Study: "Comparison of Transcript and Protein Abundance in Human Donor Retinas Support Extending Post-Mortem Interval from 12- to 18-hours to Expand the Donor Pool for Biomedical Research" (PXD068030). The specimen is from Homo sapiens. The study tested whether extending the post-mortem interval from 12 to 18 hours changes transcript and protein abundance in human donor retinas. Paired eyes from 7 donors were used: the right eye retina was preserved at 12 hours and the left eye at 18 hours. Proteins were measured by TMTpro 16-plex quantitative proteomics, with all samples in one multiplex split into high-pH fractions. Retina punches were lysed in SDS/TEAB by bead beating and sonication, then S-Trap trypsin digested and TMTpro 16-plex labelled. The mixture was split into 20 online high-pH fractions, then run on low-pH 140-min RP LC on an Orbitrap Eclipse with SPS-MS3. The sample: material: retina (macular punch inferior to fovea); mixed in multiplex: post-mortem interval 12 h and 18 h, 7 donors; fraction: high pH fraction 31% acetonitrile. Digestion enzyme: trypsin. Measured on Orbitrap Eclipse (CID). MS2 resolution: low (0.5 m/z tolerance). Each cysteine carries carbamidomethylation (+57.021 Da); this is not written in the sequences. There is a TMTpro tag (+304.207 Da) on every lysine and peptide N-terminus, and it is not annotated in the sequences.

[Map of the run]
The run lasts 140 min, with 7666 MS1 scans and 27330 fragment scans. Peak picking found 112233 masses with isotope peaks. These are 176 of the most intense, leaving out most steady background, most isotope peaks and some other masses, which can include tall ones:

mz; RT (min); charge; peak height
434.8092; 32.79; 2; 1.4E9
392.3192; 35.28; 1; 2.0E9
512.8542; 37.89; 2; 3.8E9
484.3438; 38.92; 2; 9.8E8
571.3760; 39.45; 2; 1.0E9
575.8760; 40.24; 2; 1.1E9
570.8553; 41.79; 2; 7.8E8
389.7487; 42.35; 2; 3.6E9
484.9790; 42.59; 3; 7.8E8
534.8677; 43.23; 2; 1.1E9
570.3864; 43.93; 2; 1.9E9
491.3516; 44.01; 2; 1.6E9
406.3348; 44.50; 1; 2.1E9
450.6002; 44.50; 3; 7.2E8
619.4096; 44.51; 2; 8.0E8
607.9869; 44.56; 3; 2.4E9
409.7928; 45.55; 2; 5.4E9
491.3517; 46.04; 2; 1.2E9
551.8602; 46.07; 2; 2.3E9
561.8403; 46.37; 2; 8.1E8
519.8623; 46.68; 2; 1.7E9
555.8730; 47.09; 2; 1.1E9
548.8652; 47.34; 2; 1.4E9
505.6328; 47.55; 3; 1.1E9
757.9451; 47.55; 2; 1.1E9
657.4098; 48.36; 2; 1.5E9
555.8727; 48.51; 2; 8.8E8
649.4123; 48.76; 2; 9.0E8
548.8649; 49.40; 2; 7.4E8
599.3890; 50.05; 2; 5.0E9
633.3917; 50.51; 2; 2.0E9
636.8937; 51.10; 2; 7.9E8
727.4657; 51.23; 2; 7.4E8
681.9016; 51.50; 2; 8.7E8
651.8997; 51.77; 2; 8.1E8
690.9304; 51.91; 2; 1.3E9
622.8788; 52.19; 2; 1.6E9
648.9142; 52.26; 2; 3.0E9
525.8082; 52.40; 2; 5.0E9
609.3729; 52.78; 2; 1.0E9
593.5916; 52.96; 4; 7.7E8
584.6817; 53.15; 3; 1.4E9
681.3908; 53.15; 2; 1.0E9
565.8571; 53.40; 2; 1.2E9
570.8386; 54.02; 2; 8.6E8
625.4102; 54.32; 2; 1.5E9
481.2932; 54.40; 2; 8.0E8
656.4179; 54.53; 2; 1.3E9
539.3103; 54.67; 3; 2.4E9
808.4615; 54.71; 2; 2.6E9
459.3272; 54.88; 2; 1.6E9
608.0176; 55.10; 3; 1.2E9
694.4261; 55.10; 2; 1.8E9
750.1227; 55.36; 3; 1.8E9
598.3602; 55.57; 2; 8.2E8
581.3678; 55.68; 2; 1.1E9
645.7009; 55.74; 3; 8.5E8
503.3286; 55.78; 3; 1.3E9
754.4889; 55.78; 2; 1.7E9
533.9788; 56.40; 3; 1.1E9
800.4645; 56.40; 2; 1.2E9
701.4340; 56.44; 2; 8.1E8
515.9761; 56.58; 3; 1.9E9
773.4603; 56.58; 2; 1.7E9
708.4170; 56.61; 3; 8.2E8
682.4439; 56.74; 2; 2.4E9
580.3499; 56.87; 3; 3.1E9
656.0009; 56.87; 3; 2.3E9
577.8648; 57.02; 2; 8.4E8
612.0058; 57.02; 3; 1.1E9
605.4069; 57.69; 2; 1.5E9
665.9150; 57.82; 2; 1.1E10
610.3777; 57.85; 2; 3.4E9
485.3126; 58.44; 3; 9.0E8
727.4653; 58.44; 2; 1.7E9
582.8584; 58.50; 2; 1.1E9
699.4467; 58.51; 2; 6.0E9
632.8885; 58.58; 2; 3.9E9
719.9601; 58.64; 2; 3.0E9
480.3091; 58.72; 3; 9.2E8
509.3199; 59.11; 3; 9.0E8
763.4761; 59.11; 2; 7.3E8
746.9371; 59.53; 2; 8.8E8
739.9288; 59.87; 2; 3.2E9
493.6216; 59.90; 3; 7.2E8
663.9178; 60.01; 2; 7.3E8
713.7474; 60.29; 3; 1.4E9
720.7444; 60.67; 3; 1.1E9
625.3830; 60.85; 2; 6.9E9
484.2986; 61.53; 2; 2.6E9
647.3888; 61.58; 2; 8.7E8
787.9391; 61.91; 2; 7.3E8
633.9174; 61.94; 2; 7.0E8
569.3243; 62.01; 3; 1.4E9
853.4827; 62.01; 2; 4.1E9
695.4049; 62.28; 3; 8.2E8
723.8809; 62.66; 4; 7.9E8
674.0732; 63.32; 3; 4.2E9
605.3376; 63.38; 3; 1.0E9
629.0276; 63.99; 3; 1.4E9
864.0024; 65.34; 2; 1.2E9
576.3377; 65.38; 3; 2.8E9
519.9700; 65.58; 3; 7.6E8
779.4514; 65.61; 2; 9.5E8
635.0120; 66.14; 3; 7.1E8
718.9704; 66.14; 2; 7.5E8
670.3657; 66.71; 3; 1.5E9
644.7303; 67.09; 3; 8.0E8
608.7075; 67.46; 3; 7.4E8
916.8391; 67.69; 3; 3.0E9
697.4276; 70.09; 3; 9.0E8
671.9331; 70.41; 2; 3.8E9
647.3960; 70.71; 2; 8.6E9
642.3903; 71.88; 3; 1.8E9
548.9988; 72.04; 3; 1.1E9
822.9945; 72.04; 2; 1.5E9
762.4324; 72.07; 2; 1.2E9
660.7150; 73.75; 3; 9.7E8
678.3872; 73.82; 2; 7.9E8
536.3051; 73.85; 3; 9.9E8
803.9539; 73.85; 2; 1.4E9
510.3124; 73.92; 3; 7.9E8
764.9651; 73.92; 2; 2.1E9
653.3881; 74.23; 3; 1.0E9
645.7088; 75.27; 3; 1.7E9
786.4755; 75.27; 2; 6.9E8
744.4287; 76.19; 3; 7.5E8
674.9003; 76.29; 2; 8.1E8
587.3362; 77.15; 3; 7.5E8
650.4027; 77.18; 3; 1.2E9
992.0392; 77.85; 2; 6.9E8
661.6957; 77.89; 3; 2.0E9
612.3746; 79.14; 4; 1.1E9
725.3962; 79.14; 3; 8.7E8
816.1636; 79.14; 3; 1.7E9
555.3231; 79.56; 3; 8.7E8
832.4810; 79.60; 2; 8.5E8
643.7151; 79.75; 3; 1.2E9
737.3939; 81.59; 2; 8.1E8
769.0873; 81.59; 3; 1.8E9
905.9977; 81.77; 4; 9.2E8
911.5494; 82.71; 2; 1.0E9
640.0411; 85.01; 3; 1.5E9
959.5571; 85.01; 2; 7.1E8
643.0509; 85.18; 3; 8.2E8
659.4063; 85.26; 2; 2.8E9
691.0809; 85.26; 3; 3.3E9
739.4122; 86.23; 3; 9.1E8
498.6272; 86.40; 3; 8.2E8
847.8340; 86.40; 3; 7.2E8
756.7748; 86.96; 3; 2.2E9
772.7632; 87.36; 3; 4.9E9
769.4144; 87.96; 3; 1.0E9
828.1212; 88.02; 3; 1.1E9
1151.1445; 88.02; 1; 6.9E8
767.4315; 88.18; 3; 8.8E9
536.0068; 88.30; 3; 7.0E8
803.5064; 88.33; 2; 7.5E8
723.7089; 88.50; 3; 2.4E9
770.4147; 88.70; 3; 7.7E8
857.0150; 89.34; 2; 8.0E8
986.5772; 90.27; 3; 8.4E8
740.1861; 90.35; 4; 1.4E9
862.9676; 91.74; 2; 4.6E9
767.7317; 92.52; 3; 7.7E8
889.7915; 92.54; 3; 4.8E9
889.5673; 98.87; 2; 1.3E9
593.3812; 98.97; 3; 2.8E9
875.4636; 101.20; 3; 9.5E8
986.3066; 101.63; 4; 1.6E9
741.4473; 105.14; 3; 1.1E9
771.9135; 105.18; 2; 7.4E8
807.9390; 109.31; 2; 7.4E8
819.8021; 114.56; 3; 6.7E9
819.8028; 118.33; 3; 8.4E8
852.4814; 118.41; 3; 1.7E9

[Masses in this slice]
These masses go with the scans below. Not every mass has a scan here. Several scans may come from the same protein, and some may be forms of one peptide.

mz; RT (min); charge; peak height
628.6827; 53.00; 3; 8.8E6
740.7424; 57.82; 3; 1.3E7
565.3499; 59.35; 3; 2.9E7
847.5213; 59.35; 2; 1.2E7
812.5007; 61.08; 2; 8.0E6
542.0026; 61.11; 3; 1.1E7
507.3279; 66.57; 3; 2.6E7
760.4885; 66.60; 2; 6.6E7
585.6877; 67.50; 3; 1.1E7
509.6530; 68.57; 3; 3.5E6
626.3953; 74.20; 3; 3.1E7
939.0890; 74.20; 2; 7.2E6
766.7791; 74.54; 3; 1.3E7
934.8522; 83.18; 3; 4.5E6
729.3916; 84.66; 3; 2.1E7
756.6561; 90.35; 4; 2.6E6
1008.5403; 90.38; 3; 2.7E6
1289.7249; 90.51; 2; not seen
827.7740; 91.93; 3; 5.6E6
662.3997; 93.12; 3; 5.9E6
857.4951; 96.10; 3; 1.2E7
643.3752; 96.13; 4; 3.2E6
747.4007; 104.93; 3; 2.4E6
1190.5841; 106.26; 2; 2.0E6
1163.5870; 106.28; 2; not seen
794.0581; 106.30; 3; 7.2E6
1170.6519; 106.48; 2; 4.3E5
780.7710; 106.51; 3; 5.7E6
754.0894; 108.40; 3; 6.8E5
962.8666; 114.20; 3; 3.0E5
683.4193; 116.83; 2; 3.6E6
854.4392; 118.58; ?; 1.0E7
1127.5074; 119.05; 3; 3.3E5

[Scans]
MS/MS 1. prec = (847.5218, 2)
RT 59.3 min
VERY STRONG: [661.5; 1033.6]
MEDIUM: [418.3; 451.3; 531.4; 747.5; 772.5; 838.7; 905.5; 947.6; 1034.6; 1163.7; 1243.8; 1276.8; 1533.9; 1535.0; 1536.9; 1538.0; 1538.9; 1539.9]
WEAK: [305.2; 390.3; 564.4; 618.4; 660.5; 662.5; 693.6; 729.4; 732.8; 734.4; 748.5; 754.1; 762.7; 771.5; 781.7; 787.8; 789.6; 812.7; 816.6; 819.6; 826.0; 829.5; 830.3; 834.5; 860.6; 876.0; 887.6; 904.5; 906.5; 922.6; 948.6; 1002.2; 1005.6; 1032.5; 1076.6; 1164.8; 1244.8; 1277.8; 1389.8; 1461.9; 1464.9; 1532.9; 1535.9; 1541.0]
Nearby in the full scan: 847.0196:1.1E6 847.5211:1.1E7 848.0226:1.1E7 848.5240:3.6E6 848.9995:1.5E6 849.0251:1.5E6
Peak assignments: a1 = 390.3; b1 = 418.3; y1 = 451.3; b2 = 531.4; y2 = 564.4; b3 = 618.4; y3 = 661.5; y3 13C = 662.5; b4-H2O = 729.4; b4 = 747.5; b4 13C = 748.5; y4-H2O = 771.5; y4-NH3 = 772.5; y4 = 789.6; b5-H2O = 816.6; b5 = 834.5; precursor-H2O++ = 838.7; y5 = 860.6; b6-H2O = 887.6; b6 = 905.5; b6 13C = 906.5; y6 = 947.6; y6 13C = 948.6; a7 = 1005.6; b7 = 1033.6; b7 13C = 1034.6; y7 = 1076.6; y8 = 1163.7; y8 13C = 1164.8; b9 = 1243.8; b9 13C = 1244.8; y9 = 1276.8; y9 13C = 1277.8
Likeliest peptide: LLSESAQPLK 0.99
Protein: Thioredoxin-related transmembrane protein 1 (TMX1, Q9H3N1)

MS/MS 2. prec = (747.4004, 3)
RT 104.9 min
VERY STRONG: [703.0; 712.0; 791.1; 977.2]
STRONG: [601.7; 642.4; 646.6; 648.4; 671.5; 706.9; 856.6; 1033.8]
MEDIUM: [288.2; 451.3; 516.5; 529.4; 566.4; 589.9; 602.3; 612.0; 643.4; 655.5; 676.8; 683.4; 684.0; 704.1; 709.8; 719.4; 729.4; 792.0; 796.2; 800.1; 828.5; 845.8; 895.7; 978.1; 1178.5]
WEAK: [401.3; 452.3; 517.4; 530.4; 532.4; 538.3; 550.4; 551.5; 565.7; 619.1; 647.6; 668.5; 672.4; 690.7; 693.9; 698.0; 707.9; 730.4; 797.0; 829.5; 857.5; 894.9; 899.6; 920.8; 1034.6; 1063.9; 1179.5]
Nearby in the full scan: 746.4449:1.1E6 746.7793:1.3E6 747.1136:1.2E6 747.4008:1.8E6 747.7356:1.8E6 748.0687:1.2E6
Peak assignments: y2 = 288.2; y3 = 401.3; y4 = 529.4; y4 13C = 530.4; b2 = 532.4; y5 = 642.4; y5 13C = 643.4; b8++ = 671.5; b9-H2O++ = 698.0; b9++ = 706.9; b11-H2O++ = 791.1; b11++ = 800.1; y7 = 828.5; y7 13C = 829.5; b12++ = 856.6; y8 = 899.6; b14++ = 977.2; b15++ = 1033.8; b7 = 1178.5; b7 13C = 1179.5
Likeliest peptide: NIWDSEEYASVLQLLR 0.90
Protein: Origin recognition complex subunit 3 (ORC3, Q9UBD5)

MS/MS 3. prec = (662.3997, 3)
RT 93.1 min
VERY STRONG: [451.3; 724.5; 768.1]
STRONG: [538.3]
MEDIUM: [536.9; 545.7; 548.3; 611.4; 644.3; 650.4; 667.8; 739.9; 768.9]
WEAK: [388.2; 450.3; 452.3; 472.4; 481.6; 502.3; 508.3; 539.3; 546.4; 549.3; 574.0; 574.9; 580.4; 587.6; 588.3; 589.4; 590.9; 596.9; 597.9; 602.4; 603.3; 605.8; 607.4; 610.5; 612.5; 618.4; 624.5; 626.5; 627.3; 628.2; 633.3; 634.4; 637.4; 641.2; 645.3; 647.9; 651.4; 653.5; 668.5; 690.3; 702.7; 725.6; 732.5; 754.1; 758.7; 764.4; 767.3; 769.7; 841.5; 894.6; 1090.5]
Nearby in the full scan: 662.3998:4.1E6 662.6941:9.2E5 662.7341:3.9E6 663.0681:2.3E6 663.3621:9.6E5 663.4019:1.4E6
Peak assignments: y1 = 451.3; y1 13C = 452.3; b7-H2O++ = 536.9; y2 = 538.3; y2 13C = 539.3; b7++ = 545.7; b8++ = 611.4; b3 = 618.4; y3-H2O = 633.3; y3-NH3 = 634.4; b9++ = 667.8; b10++ = 724.5; y4 = 764.4; b11++ = 768.1; b7 = 1090.5
Likeliest peptide: VTLLETEMLLSK 0.99
Protein: Centrosomal protein of 44 kDa (CEP44, Q9C0F1)

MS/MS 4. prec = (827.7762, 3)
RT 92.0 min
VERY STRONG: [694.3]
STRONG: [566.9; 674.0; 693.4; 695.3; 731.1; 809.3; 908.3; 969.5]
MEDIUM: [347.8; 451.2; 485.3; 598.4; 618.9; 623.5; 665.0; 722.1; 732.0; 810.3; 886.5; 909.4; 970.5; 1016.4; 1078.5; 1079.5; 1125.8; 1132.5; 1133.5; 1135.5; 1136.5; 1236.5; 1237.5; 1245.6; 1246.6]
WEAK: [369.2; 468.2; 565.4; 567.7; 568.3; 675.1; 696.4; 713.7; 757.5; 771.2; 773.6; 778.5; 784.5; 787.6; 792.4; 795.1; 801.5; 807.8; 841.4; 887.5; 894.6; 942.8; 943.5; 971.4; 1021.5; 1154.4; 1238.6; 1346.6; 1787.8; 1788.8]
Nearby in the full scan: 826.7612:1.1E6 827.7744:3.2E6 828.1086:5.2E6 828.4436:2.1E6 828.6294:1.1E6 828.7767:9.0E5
Peak assignments: y6++ or b3++ = 347.8; y3 = 369.2; y4 = 468.2; b5++ = 485.3; b2 = 565.4; b6++ = 566.9; y11++ = 568.3; y12++ = 618.9; b7++ = 623.5; b8++ = 674.0; b9-H2O++ = 693.4; y6 or b3 = 694.3; b10-H2O++ = 722.1; b10++ = 731.1; b11-H2O++ = 778.5; b11++ = 787.6; y7 = 809.3; y7 13C = 810.3; b4 = 841.4; y8 = 908.3; y8 13C = 909.4; b5 = 969.5; b5 13C = 970.5; y9 = 1021.5; y10 = 1078.5; y10 13C = 1079.5; b17++ = 1125.8; b6 = 1132.5; b6 13C = 1133.5; y11 = 1135.5; y11 13C = 1136.5; b18++ = 1154.4; y12 = 1236.5; y12 13C = 1237.5; b7 = 1245.6; b7 13C = 1246.6; b8 = 1346.6
Likeliest peptide: FLEFQYLTGGLVDPEVHGR 0.99
Protein: Desmoplakin (DSP, P15924)

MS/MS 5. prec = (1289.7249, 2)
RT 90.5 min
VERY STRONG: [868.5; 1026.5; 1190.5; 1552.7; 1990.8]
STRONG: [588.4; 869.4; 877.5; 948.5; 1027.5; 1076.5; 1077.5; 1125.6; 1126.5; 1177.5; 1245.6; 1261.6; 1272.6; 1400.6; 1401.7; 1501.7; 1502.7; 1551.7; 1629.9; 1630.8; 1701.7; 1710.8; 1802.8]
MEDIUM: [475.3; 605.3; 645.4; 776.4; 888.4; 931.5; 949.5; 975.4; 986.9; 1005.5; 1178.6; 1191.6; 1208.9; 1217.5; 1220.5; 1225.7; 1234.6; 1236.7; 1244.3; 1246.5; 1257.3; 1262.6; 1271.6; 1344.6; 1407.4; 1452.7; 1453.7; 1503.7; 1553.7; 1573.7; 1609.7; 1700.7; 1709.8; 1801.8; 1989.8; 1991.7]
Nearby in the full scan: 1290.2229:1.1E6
Peak assignments: b2 = 475.3; b3 = 588.4; b4 = 645.4; b5 = 776.4; y8 = 868.5; y8 13C = 869.4; b6 = 877.5; b7 = 948.5; b7 13C = 949.5; b8 = 1005.5; y10 = 1026.5; y10 13C = 1027.5; b9 = 1076.5; b9 13C = 1077.5; y11 = 1125.6; b10 = 1177.5; b10 13C = 1178.6; b11 = 1234.6; y12 = 1272.6; y14 = 1400.6; b13 = 1452.7; b13 13C = 1453.7; y15 = 1501.7; b14 = 1551.7; y17 = 1629.9; y18 = 1700.7; b16 = 1709.8; b16 13C = 1710.8; y19 = 1801.8; y21 = 1989.8
Likeliest peptide: AVIGMTAGATGAFVGTPAEVALIR picked at isotope +1 0.99
Protein: Mitochondrial 2-oxoglutarate/malate carrier protein (SLC25A11, Q02978)

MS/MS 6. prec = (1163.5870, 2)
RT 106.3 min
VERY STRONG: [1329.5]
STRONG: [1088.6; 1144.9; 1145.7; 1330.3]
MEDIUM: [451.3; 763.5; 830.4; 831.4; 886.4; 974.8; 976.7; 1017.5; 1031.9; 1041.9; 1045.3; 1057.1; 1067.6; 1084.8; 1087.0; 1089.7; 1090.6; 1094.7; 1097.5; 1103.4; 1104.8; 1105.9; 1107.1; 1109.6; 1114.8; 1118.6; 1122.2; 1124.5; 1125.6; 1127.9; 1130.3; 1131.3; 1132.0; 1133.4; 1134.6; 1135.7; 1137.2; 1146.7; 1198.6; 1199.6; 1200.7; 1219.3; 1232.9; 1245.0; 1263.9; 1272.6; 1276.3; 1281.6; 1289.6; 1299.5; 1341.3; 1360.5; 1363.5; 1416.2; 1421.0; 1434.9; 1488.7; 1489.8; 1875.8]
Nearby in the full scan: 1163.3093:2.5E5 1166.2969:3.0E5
Peak assignments: y1 = 451.3; a4 = 886.4; a5 = 1017.5; b5 = 1045.3; y8 = 1281.6; b7 = 1289.6; b8 = 1360.5; b12 = 1875.8
Likeliest peptide: FFWEMDEAESWIK 0.90
Protein: Spectrin beta chain, erythrocytic (SPTB, P11277)

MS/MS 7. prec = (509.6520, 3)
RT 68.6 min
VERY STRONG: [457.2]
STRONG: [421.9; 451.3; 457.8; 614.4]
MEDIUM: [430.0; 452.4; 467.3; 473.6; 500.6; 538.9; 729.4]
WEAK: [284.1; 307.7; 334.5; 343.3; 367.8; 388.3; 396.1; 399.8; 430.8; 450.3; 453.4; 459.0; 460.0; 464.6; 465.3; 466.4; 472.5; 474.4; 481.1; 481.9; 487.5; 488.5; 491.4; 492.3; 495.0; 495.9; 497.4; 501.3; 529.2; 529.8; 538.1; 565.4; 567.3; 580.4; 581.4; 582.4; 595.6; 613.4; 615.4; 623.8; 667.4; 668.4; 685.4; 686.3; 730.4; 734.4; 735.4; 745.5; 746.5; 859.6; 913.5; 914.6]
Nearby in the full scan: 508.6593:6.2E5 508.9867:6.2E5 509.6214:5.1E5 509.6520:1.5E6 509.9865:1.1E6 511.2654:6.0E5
Peak assignments: y4++ = 399.8; b5++ = 421.9; y1 = 451.3; y1 13C = 452.4; y5++ or b6++ = 457.2; b7++ = 538.9; y2 or b3 = 614.4; y3-H2O = 667.4; y3 = 685.4; y3 13C = 686.3; b4 = 729.4; b4 13C = 730.4
Likeliest peptide: LPVDIAYK 0.95
Protein: Desmoplakin (DSP, P15924)

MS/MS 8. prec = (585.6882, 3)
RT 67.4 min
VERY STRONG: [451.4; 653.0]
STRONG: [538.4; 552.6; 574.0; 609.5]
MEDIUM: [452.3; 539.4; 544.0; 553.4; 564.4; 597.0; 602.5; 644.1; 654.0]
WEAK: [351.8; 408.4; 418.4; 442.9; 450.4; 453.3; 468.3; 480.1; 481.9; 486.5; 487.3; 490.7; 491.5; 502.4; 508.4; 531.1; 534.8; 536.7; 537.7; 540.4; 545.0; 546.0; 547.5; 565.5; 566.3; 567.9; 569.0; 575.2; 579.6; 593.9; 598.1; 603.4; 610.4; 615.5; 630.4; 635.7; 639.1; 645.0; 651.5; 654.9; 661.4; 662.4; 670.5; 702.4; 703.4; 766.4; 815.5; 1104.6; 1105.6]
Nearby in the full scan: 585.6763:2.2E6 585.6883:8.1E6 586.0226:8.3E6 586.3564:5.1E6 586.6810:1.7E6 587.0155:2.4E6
Peak assignments: y1 = 451.4; y1 13C = 452.3; y2 = 538.4; y2 13C = 539.4; b8-H2O++ = 544.0; b8++ = 552.6; b9++ = 609.5; b10-H2O++ = 644.1; y3 = 651.5; b10++ = 653.0; b4 = 702.4; b4 13C = 703.4; y4 = 766.4; b5 = 815.5; b8 = 1104.6; b8 13C = 1105.6
Likeliest peptide: GLVQLSSDLSK 0.99
Protein: Sialate O-acetylesterase (SIAE, Q9HAT2)

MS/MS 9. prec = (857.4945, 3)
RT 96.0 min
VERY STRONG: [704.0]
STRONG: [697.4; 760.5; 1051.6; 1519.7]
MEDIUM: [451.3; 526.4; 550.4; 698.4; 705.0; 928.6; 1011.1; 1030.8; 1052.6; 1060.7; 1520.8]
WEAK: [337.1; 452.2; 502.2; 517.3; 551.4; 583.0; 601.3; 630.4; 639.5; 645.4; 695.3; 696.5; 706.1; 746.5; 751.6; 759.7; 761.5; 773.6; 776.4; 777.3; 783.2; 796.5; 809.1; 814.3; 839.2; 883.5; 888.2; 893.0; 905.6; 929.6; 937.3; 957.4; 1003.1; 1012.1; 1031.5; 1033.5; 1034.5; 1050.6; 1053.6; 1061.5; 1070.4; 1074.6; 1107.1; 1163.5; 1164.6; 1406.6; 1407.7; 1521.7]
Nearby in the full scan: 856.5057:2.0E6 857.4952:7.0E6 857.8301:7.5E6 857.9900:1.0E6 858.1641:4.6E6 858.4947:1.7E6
Peak assignments: y1 = 451.3; y1 13C = 452.2; b2 = 517.3; y7++ = 526.4; y2 = 550.4; y2 13C = 551.4; y8++ = 583.0; b3 = 630.4; y3 = 697.4; y3 13C = 698.4; b9++ = 704.0; b10++ = 760.5; y4 = 796.5; b11++ = 809.1; y5 = 883.5; b5 = 905.6; b14-H2O++ = 928.6; b15++ = 1011.1; y7 = 1051.6; y7 13C = 1052.6; b16++ = 1060.7; b7 = 1163.5; b9 = 1406.6; b10 = 1519.7; b10 13C = 1520.8
Likeliest peptide: VLIFQEENEIPASVFVK 0.99
Protein: Caveolae-associated protein 2 (CAVIN2, O95810)

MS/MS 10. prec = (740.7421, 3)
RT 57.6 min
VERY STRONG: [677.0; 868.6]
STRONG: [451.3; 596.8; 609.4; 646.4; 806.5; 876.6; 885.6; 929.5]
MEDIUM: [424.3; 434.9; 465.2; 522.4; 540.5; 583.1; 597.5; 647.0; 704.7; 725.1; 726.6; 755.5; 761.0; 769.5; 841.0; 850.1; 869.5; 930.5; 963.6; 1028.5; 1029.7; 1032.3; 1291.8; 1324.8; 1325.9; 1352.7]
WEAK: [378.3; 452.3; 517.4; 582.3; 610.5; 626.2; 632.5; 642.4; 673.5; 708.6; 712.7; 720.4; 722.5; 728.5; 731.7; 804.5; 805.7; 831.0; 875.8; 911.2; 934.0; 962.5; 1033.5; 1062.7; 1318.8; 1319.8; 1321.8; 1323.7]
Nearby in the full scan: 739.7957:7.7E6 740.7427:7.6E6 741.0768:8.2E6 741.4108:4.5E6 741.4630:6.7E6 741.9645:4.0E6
Peak assignments: b4++ = 378.3; b5++ = 434.9; y1 = 451.3; y1 13C = 452.3; y2 = 522.4; b7++ = 540.5; b8++ = 596.8; y3 = 609.4; y3 13C = 610.5; b3 = 642.4; b9++ = 646.4; y9++ = 677.0; b10++ = 726.6; b4 = 755.5; y4 = 769.5; b11++ = 806.5; b12-H2O++ = 841.0; b12++ = 850.1; b5 = 868.6; b5 13C = 869.5; b13-H2O++ = 876.6; b13++ = 885.6; y5 = 929.5; y5 13C = 930.5; y6 = 1028.5; b7-NH3 = 1062.7; b9 = 1291.8; y9 = 1352.7
Likeliest peptide: AHEILPNLVCCSAK 0.99
Protein: T-complex protein 1 subunit theta (CCT8, P50990)

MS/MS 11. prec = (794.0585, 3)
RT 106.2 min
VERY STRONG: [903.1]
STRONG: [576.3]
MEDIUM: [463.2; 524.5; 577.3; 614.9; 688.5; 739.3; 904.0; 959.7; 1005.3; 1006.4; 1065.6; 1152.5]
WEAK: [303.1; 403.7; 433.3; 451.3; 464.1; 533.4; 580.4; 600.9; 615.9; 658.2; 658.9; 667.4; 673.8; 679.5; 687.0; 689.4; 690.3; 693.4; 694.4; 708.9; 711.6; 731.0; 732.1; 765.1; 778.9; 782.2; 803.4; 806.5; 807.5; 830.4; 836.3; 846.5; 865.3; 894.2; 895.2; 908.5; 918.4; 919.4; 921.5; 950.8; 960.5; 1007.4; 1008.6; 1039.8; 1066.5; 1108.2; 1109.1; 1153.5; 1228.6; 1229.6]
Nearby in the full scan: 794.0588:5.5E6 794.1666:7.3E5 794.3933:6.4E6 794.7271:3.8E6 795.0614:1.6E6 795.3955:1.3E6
Peak assignments: y2 = 303.1; b1 = 433.3; y3 = 463.2; y3 13C = 464.1; y4 = 576.3; y4 13C = 577.3; b2 = 580.4; b8++ = 614.9; y11++ = 687.0; b9++ = 688.5; b3 = 693.4; b3 13C = 694.4; b10++ = 732.1; y6 = 803.4; b4 = 806.5; b4 13C = 807.5; b12++ = 846.5; b13++ = 903.1; y7 = 918.4; y7 13C = 919.4; b5 = 921.5; b14++ = 959.7; y8 = 1005.3; y8 13C = 1006.4; b6 = 1008.6; b7 = 1065.6; b7 13C = 1066.5; b16++ = 1108.2; y9 = 1152.5; y9 13C = 1153.5; b8 = 1228.6; b8 13C = 1229.6
Likeliest peptide: QFLLDSGYFSDNILCHF 0.99
Protein: Mitochondrial 2-oxoglutarate/malate carrier protein (SLC25A11, Q02978)

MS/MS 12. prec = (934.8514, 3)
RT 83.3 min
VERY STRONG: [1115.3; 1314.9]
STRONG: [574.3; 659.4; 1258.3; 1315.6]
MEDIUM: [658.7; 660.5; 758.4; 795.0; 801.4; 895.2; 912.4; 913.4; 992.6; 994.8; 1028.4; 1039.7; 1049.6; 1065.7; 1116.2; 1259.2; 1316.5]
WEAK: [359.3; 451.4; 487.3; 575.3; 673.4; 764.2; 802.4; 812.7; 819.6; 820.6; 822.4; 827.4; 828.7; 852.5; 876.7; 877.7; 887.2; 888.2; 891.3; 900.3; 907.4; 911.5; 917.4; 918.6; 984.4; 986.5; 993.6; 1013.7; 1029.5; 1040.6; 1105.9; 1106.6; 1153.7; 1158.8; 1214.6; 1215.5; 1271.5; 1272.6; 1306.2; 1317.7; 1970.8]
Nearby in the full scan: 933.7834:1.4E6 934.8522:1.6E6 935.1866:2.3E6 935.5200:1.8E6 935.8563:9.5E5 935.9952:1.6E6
Peak assignments: y3 = 359.3; y4 = 487.3; y5 = 574.3; y5 13C = 575.3; b9++ = 658.7; b3 = 659.4; b3 13C = 660.5; y6 = 673.4; b12++ = 795.0; y7 = 801.4; y7 13C = 802.4; b5 = 827.4; b14++ = 888.2; y8-H2O = 911.5; y8-NH3 = 912.4; b16-H2O++ = 992.6; y9 = 1028.4; y9 13C = 1029.5; b7 = 1039.7; b7 13C = 1040.6; b17++ = 1065.7; b18++ = 1115.3; b8 = 1153.7; b19++ = 1158.8; y11 = 1214.6; y11 13C = 1215.5; b21++ = 1258.3; y12 = 1271.5; y12 13C = 1272.6; b22++ = 1314.9
Likeliest peptide: QLIPALVNYSQGGEVQQVSQAIR 0.99
Protein: Vacuolar protein sorting-associated protein 18 homolog (VPS18, Q9P253)

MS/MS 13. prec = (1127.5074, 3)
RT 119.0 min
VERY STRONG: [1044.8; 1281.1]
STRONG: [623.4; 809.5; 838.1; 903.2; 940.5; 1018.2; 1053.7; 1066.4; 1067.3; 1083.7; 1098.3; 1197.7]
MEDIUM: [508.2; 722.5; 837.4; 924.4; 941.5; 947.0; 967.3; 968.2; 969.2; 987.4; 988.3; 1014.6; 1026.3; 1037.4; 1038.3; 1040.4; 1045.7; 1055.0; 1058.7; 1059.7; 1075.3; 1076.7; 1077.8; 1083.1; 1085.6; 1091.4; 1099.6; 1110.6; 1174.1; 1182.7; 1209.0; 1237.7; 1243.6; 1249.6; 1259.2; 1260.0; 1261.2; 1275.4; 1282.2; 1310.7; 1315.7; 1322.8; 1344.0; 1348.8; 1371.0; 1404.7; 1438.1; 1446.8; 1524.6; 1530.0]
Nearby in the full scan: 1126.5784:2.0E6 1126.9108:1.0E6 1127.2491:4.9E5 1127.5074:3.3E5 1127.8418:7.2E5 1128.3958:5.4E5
Peak assignments: nothing assigned
Likeliest peptide: no confident match

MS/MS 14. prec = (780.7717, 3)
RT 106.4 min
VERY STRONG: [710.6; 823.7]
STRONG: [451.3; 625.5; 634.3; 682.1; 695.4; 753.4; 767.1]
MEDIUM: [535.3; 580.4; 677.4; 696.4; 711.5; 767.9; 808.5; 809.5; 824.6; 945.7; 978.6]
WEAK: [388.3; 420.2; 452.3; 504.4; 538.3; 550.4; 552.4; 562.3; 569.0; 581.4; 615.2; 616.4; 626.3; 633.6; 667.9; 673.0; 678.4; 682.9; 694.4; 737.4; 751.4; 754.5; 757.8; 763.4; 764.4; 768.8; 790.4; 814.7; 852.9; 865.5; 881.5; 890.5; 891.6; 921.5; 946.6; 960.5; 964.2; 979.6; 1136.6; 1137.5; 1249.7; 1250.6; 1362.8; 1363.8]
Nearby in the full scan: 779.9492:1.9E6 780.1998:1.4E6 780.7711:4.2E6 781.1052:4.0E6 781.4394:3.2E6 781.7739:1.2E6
Peak assignments: y1 = 451.3; y1 13C = 452.3; y2-H2O = 562.3; b7++ = 569.0; y2 = 580.4; y2 13C = 581.4; b8-H2O++ = 616.4; b8++ = 625.5; y3-H2O = 677.4; b9++ = 682.1; y3 = 695.4; y3 13C = 696.4; b10++ = 710.6; b11++ = 767.1; y4-H2O = 790.4; y4 = 808.5; y4 13C = 809.5; b12++ = 823.7; y5 = 921.5; b14++ = 945.7; y6-H2O = 960.5; y6 = 978.6; b7 = 1136.6; b7 13C = 1137.5; b8 = 1249.7; b8 13C = 1250.6; b9 = 1362.8; b9 13C = 1363.8
Likeliest peptide: YFYTGAEILGLIDEK 0.99
Protein: Spectrin beta chain, erythrocytic (SPTB, P11277)

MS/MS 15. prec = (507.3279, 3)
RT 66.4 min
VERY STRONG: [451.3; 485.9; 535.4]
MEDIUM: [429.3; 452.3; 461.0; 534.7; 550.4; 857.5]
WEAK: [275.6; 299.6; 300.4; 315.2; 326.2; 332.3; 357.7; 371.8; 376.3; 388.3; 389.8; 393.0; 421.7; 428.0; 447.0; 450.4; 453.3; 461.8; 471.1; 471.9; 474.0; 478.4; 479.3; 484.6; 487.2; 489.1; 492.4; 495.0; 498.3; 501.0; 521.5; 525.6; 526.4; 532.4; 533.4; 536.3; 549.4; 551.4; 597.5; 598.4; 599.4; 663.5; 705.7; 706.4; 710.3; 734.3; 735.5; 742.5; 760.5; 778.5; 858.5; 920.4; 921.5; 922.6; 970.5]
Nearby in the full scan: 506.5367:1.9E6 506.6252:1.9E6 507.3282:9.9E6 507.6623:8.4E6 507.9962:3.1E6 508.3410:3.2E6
Peak assignments: y3++ = 332.3; b4++ = 371.8; b5++ = 429.3; y1 = 451.3; y1 13C = 452.3; b6++ = 485.9; y6++ = 495.0; b7-H2O++ = 526.4; b7++ = 535.4; y2 = 550.4; y2 13C = 551.4; y3 = 663.5; y4 = 778.5; b5 = 857.5; b5 13C = 858.5; b6 = 970.5
Likeliest peptide: VQPLDLVK 0.99
Protein: Mitochondrial 2-oxoglutarate/malate carrier protein (SLC25A11, Q02978)

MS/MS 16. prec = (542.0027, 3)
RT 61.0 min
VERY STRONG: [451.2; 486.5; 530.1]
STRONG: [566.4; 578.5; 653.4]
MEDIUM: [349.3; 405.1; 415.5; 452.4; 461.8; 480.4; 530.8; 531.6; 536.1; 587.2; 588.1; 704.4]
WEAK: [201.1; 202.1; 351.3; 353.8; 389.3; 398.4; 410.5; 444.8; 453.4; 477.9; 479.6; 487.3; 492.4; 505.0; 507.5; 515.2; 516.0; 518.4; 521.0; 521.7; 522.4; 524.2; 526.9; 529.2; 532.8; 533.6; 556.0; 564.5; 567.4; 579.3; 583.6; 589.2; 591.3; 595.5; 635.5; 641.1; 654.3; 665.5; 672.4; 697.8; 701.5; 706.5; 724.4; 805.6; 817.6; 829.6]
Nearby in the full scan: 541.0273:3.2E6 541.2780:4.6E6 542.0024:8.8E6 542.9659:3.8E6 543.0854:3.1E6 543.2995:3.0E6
Peak assignments: y5-H2O++ = 389.3; y5++ = 398.4; b5++ = 415.5; b6++ or y1 = 451.2; b7++ = 486.5; b8-H2O++ = 521.0; b8++ = 530.1; precursor-H2O+++ = 536.1; y2 = 566.4; y2 13C = 567.4; b9-H2O++ = 578.5; y3 = 653.4; y3 13C = 654.3; b4 = 701.5; y4-H2O = 706.5; y4 = 724.4; b5 = 829.6
Likeliest peptide: GILLQAASDK 0.99
Protein: Kinesin-like protein KIF1A (KIF1A, Q12756)

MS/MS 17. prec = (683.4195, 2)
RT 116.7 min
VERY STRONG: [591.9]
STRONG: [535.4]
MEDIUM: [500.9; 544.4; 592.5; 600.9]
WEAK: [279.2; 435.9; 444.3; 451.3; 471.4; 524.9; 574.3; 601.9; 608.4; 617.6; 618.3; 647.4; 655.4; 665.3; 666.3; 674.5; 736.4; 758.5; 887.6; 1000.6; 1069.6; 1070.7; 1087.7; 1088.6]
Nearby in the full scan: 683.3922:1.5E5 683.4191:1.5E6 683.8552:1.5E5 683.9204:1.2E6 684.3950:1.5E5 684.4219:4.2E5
Peak assignments: y2 = 279.2; b5 = 887.6; b6 = 1000.6; b7-H2O = 1069.6; b7 = 1087.7; b7 13C = 1088.6
Likeliest peptide: LVLQELSLF 0.90
Protein: MAGUK p55 subfamily member 4 (MPP4, Q96JB8)

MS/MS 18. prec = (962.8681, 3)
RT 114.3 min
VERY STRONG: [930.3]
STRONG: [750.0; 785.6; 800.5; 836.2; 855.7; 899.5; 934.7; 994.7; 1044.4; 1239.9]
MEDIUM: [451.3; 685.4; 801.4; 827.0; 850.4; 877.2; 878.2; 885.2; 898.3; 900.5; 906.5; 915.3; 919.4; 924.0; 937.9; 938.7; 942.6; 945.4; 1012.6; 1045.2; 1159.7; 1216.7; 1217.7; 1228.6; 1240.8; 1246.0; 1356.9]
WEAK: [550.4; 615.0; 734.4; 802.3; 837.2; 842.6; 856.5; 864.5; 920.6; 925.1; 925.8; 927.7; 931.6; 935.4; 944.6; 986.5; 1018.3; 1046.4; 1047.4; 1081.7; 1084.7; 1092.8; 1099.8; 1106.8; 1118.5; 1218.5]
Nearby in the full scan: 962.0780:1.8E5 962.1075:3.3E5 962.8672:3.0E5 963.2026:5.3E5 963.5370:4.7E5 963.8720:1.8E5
Peak assignments: y6 = 685.4; b12++ = 750.0; b13++ = 785.6; y7 = 800.5; y7 13C = 801.4; b14-H2O++ = 827.0; b14++ = 836.2; b15-H2O++ = 855.7; b15++ = 864.5; y8 = 899.5; y8 13C = 900.5; b7 = 986.5; b17++ = 994.7; y9 = 1012.6; b18++ = 1044.4; b8-H2O = 1081.7; b19-H2O++ = 1092.8; b8 = 1099.8; y10 = 1159.7; y11 = 1216.7; y11 13C = 1217.7; b9 = 1228.6; b24++ = 1356.9
Likeliest peptide: PGTALELLEAQAATGFIVDPVSNLR 0.90
Protein: Desmoplakin (DSP, P15924)

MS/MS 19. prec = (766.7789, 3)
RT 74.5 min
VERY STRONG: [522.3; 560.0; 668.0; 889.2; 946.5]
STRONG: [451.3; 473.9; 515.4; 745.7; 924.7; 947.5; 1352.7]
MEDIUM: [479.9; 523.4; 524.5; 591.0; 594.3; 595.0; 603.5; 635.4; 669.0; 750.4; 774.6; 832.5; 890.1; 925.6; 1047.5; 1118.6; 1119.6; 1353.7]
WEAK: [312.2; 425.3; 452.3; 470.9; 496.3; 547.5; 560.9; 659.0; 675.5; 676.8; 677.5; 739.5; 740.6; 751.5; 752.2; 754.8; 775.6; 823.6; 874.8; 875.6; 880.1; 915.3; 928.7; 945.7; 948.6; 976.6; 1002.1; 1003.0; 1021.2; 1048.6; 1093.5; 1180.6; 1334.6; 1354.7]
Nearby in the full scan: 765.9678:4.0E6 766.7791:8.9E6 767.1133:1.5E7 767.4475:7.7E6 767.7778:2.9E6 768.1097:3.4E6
Peak assignments: y5++ = 425.3; y1 = 451.3; y1 13C = 452.3; y6++ = 473.9; b8-H2O++ = 515.4; y2 = 522.3; y2 13C = 523.4; b8++ = 524.5; y7++ = 547.5; b9++ = 560.0; y8++ = 591.0; b10-H2O++ = 594.3; b10++ = 603.5; y3 = 635.4; b11-H2O++ = 668.0; b4 = 675.5; b11++ = 676.8; y4 = 750.4; y4 13C = 751.5; b5 = 774.6; b14-H2O++ = 823.6; b14++ = 832.5; b6 = 875.6; b15-H2O++ = 880.1; b15++ = 889.2; b16++ = 924.7; y6 = 946.5; y6 13C = 947.5; b7 = 976.6; b8 = 1047.5; b8 13C = 1048.6; y7 = 1093.5; b9 = 1118.6; b9 13C = 1119.6; y8 = 1180.6; b11-H2O = 1334.6; b11 = 1352.7; b11 13C = 1353.7
Likeliest peptide: ISGLVTTAASM(ox)PVDIAK 0.99
Protein: Mitochondrial 2-oxoglutarate/malate carrier protein (SLC25A11, Q02978)

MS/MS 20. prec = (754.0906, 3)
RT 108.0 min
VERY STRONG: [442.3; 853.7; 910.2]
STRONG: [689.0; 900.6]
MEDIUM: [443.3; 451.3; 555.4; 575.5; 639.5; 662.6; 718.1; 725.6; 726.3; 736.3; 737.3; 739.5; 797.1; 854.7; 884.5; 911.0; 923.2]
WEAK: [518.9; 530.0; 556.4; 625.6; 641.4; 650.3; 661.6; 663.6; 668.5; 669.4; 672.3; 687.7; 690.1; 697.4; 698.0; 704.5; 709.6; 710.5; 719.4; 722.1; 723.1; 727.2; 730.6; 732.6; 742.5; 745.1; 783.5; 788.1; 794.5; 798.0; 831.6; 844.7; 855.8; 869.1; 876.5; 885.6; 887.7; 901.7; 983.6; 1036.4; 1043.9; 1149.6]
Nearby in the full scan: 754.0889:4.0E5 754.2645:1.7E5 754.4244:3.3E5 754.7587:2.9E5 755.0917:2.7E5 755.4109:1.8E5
Peak assignments: y4 = 442.3; y4 13C = 443.3; y5 = 555.4; b7++ = 575.5; b8++ = 639.5; y6 = 668.5; b9++ = 689.0; b10++ = 739.5; y7 = 783.5; b11++ = 797.1; b12++ = 853.7; b5 = 876.5; y8 = 884.5; y8 13C = 885.6; b13++ = 910.2; y9 = 983.6; b6 = 1036.4; b7 = 1149.6
Likeliest peptide: SLEELCLQVTDLLPGLR 0.90
Protein: Sterol regulatory element-binding protein cleavage-activating protein (SCAP, Q12770)

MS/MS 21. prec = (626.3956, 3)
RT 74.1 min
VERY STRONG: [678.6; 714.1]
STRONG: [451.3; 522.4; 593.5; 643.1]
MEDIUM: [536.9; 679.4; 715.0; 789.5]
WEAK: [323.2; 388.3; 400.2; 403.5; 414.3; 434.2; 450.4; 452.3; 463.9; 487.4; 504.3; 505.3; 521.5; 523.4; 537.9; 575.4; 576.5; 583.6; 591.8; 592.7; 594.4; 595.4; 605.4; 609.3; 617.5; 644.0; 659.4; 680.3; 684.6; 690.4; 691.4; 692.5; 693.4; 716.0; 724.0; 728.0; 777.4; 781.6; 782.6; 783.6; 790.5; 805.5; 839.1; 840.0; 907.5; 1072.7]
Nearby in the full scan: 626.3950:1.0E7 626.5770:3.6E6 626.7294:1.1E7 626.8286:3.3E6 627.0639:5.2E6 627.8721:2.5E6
Peak assignments: y1 = 451.3; y1 13C = 452.3; b6++ = 487.4; y2-H2O = 504.3; y2-H2O 13C = 505.3; y2 = 522.4; y2 13C = 523.4; b7++ = 536.9; y3-H2O = 575.4; y3-H2O 13C = 576.5; y3 = 593.5; y3 13C = 594.4; b9++ = 643.1; b10++ = 678.6; y4 = 692.5; y4 13C = 693.4; b11++ = 714.1; b7 = 1072.7
Likeliest peptide: ALQDQLVLVAAK 0.99
Protein: Angiotensinogen (AGT, P01019)

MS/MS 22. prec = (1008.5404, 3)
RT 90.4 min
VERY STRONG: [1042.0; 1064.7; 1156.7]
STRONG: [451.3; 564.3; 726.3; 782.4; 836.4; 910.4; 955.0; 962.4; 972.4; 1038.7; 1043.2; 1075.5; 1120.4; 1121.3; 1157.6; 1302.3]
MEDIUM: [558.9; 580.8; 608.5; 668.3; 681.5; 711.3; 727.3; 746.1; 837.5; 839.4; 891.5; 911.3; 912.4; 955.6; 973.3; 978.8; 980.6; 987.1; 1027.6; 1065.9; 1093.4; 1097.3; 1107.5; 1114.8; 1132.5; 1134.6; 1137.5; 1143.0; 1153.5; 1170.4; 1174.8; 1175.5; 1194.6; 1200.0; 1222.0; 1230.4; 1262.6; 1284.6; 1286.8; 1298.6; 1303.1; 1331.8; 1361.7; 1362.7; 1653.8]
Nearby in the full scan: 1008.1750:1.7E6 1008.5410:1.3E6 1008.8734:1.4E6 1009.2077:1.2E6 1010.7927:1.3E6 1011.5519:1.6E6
Peak assignments: y1 = 451.3; y2 = 564.3; b10++ = 681.5; y3 = 711.3; b11++ = 746.1; y4 = 782.4; b5 = 891.5; y5 = 910.4; y5 13C = 911.3; b6 = 962.4; y14++ = 980.6; y6 = 1038.7; b17++ = 1121.3; b8 = 1134.6; y7 = 1153.5; b18++ = 1156.7; b19++ = 1230.4; b9 = 1262.6; b20++ = 1286.8; b10 = 1361.7; b10 13C = 1362.7; b12 = 1653.8
Likeliest peptide: FVLNLATAQVEYSEDQQAM(ox)LK picked at isotope +1 0.99
Protein: Kinesin-like protein KIF1A (KIF1A, Q12756)

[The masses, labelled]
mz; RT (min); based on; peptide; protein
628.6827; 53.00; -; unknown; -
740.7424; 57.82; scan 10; AHEILPNLVCCSAK; CCT8
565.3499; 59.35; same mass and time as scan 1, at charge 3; LLSESAQPLK; TMX1
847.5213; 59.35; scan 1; LLSESAQPLK; TMX1
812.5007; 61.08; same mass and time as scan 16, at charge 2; GILLQAASDK; KIF1A
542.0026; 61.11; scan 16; GILLQAASDK; KIF1A
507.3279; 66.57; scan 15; VQPLDLVK; SLC25A11
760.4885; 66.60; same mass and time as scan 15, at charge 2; VQPLDLVK; SLC25A11
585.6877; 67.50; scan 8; GLVQLSSDLSK; SIAE
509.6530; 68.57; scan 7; LPVDIAYK; DSP
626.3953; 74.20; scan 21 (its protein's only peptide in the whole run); ALQDQLVLVAAK; AGT (rests on one peptide)
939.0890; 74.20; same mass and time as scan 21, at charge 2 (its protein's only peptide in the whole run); ALQDQLVLVAAK; AGT (rests on one peptide)
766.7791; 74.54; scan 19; ISGLVTTAASM(ox)PVDIAK; SLC25A11
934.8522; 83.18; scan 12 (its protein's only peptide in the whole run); QLIPALVNYSQGGEVQQVSQAIR; VPS18 (rests on one peptide)
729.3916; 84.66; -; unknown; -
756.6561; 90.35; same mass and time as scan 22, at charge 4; FVLNLATAQVEYSEDQQAM(ox)LK picked at isotope +1; KIF1A
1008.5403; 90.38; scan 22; FVLNLATAQVEYSEDQQAM(ox)LK picked at isotope +1; KIF1A
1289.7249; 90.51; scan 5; AVIGMTAGATGAFVGTPAEVALIR picked at isotope +1; SLC25A11
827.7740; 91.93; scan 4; FLEFQYLTGGLVDPEVHGR; DSP
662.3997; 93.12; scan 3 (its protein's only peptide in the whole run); VTLLETEMLLSK; CEP44 (rests on one peptide)
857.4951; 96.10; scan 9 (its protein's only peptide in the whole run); VLIFQEENEIPASVFVK; CAVIN2 (rests on one peptide)
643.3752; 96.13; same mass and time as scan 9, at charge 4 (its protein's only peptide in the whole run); VLIFQEENEIPASVFVK; CAVIN2 (rests on one peptide)
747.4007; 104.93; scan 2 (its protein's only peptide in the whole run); NIWDSEEYASVLQLLR; ORC3 (rests on one peptide)
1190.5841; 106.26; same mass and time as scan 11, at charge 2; QFLLDSGYFSDNILCHF; SLC25A11
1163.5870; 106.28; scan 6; FFWEMDEAESWIK; SPTB
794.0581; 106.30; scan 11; QFLLDSGYFSDNILCHF; SLC25A11
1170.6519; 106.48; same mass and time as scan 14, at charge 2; YFYTGAEILGLIDEK; SPTB
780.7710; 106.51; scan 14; YFYTGAEILGLIDEK; SPTB
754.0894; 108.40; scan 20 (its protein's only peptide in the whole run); SLEELCLQVTDLLPGLR; SCAP (rests on one peptide)
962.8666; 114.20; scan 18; PGTALELLEAQAATGFIVDPVSNLR; DSP
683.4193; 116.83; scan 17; LVLQELSLF; MPP4
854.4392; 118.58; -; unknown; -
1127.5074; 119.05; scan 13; unknown; -

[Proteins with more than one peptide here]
- Scans 4, 7 and 18: 3 peptides of Desmoplakin (DSP, P15924). These scans cover residues 2285-2309, 2386-2393 and 2726-2744 of its 2871 residues.
- Scans 5, 11, 15 and 19: 4 peptides of Mitochondrial 2-oxoglutarate/malate carrier protein (SLC25A11, Q02978). These scans cover residues 39-46, 123-146, 207-223 and 228-244 of its 314 residues.
- Scans 6 and 14: 2 peptides of Spectrin beta chain, erythrocytic (SPTB, P11277). These scans cover residues 642-654 and 1802-1816 of its 2137 residues.
- Scans 16 and 22: 2 peptides of Kinesin-like protein KIF1A (KIF1A, Q12756). These scans cover residues 1617-1637 and 1650-1659 of its 1690 residues.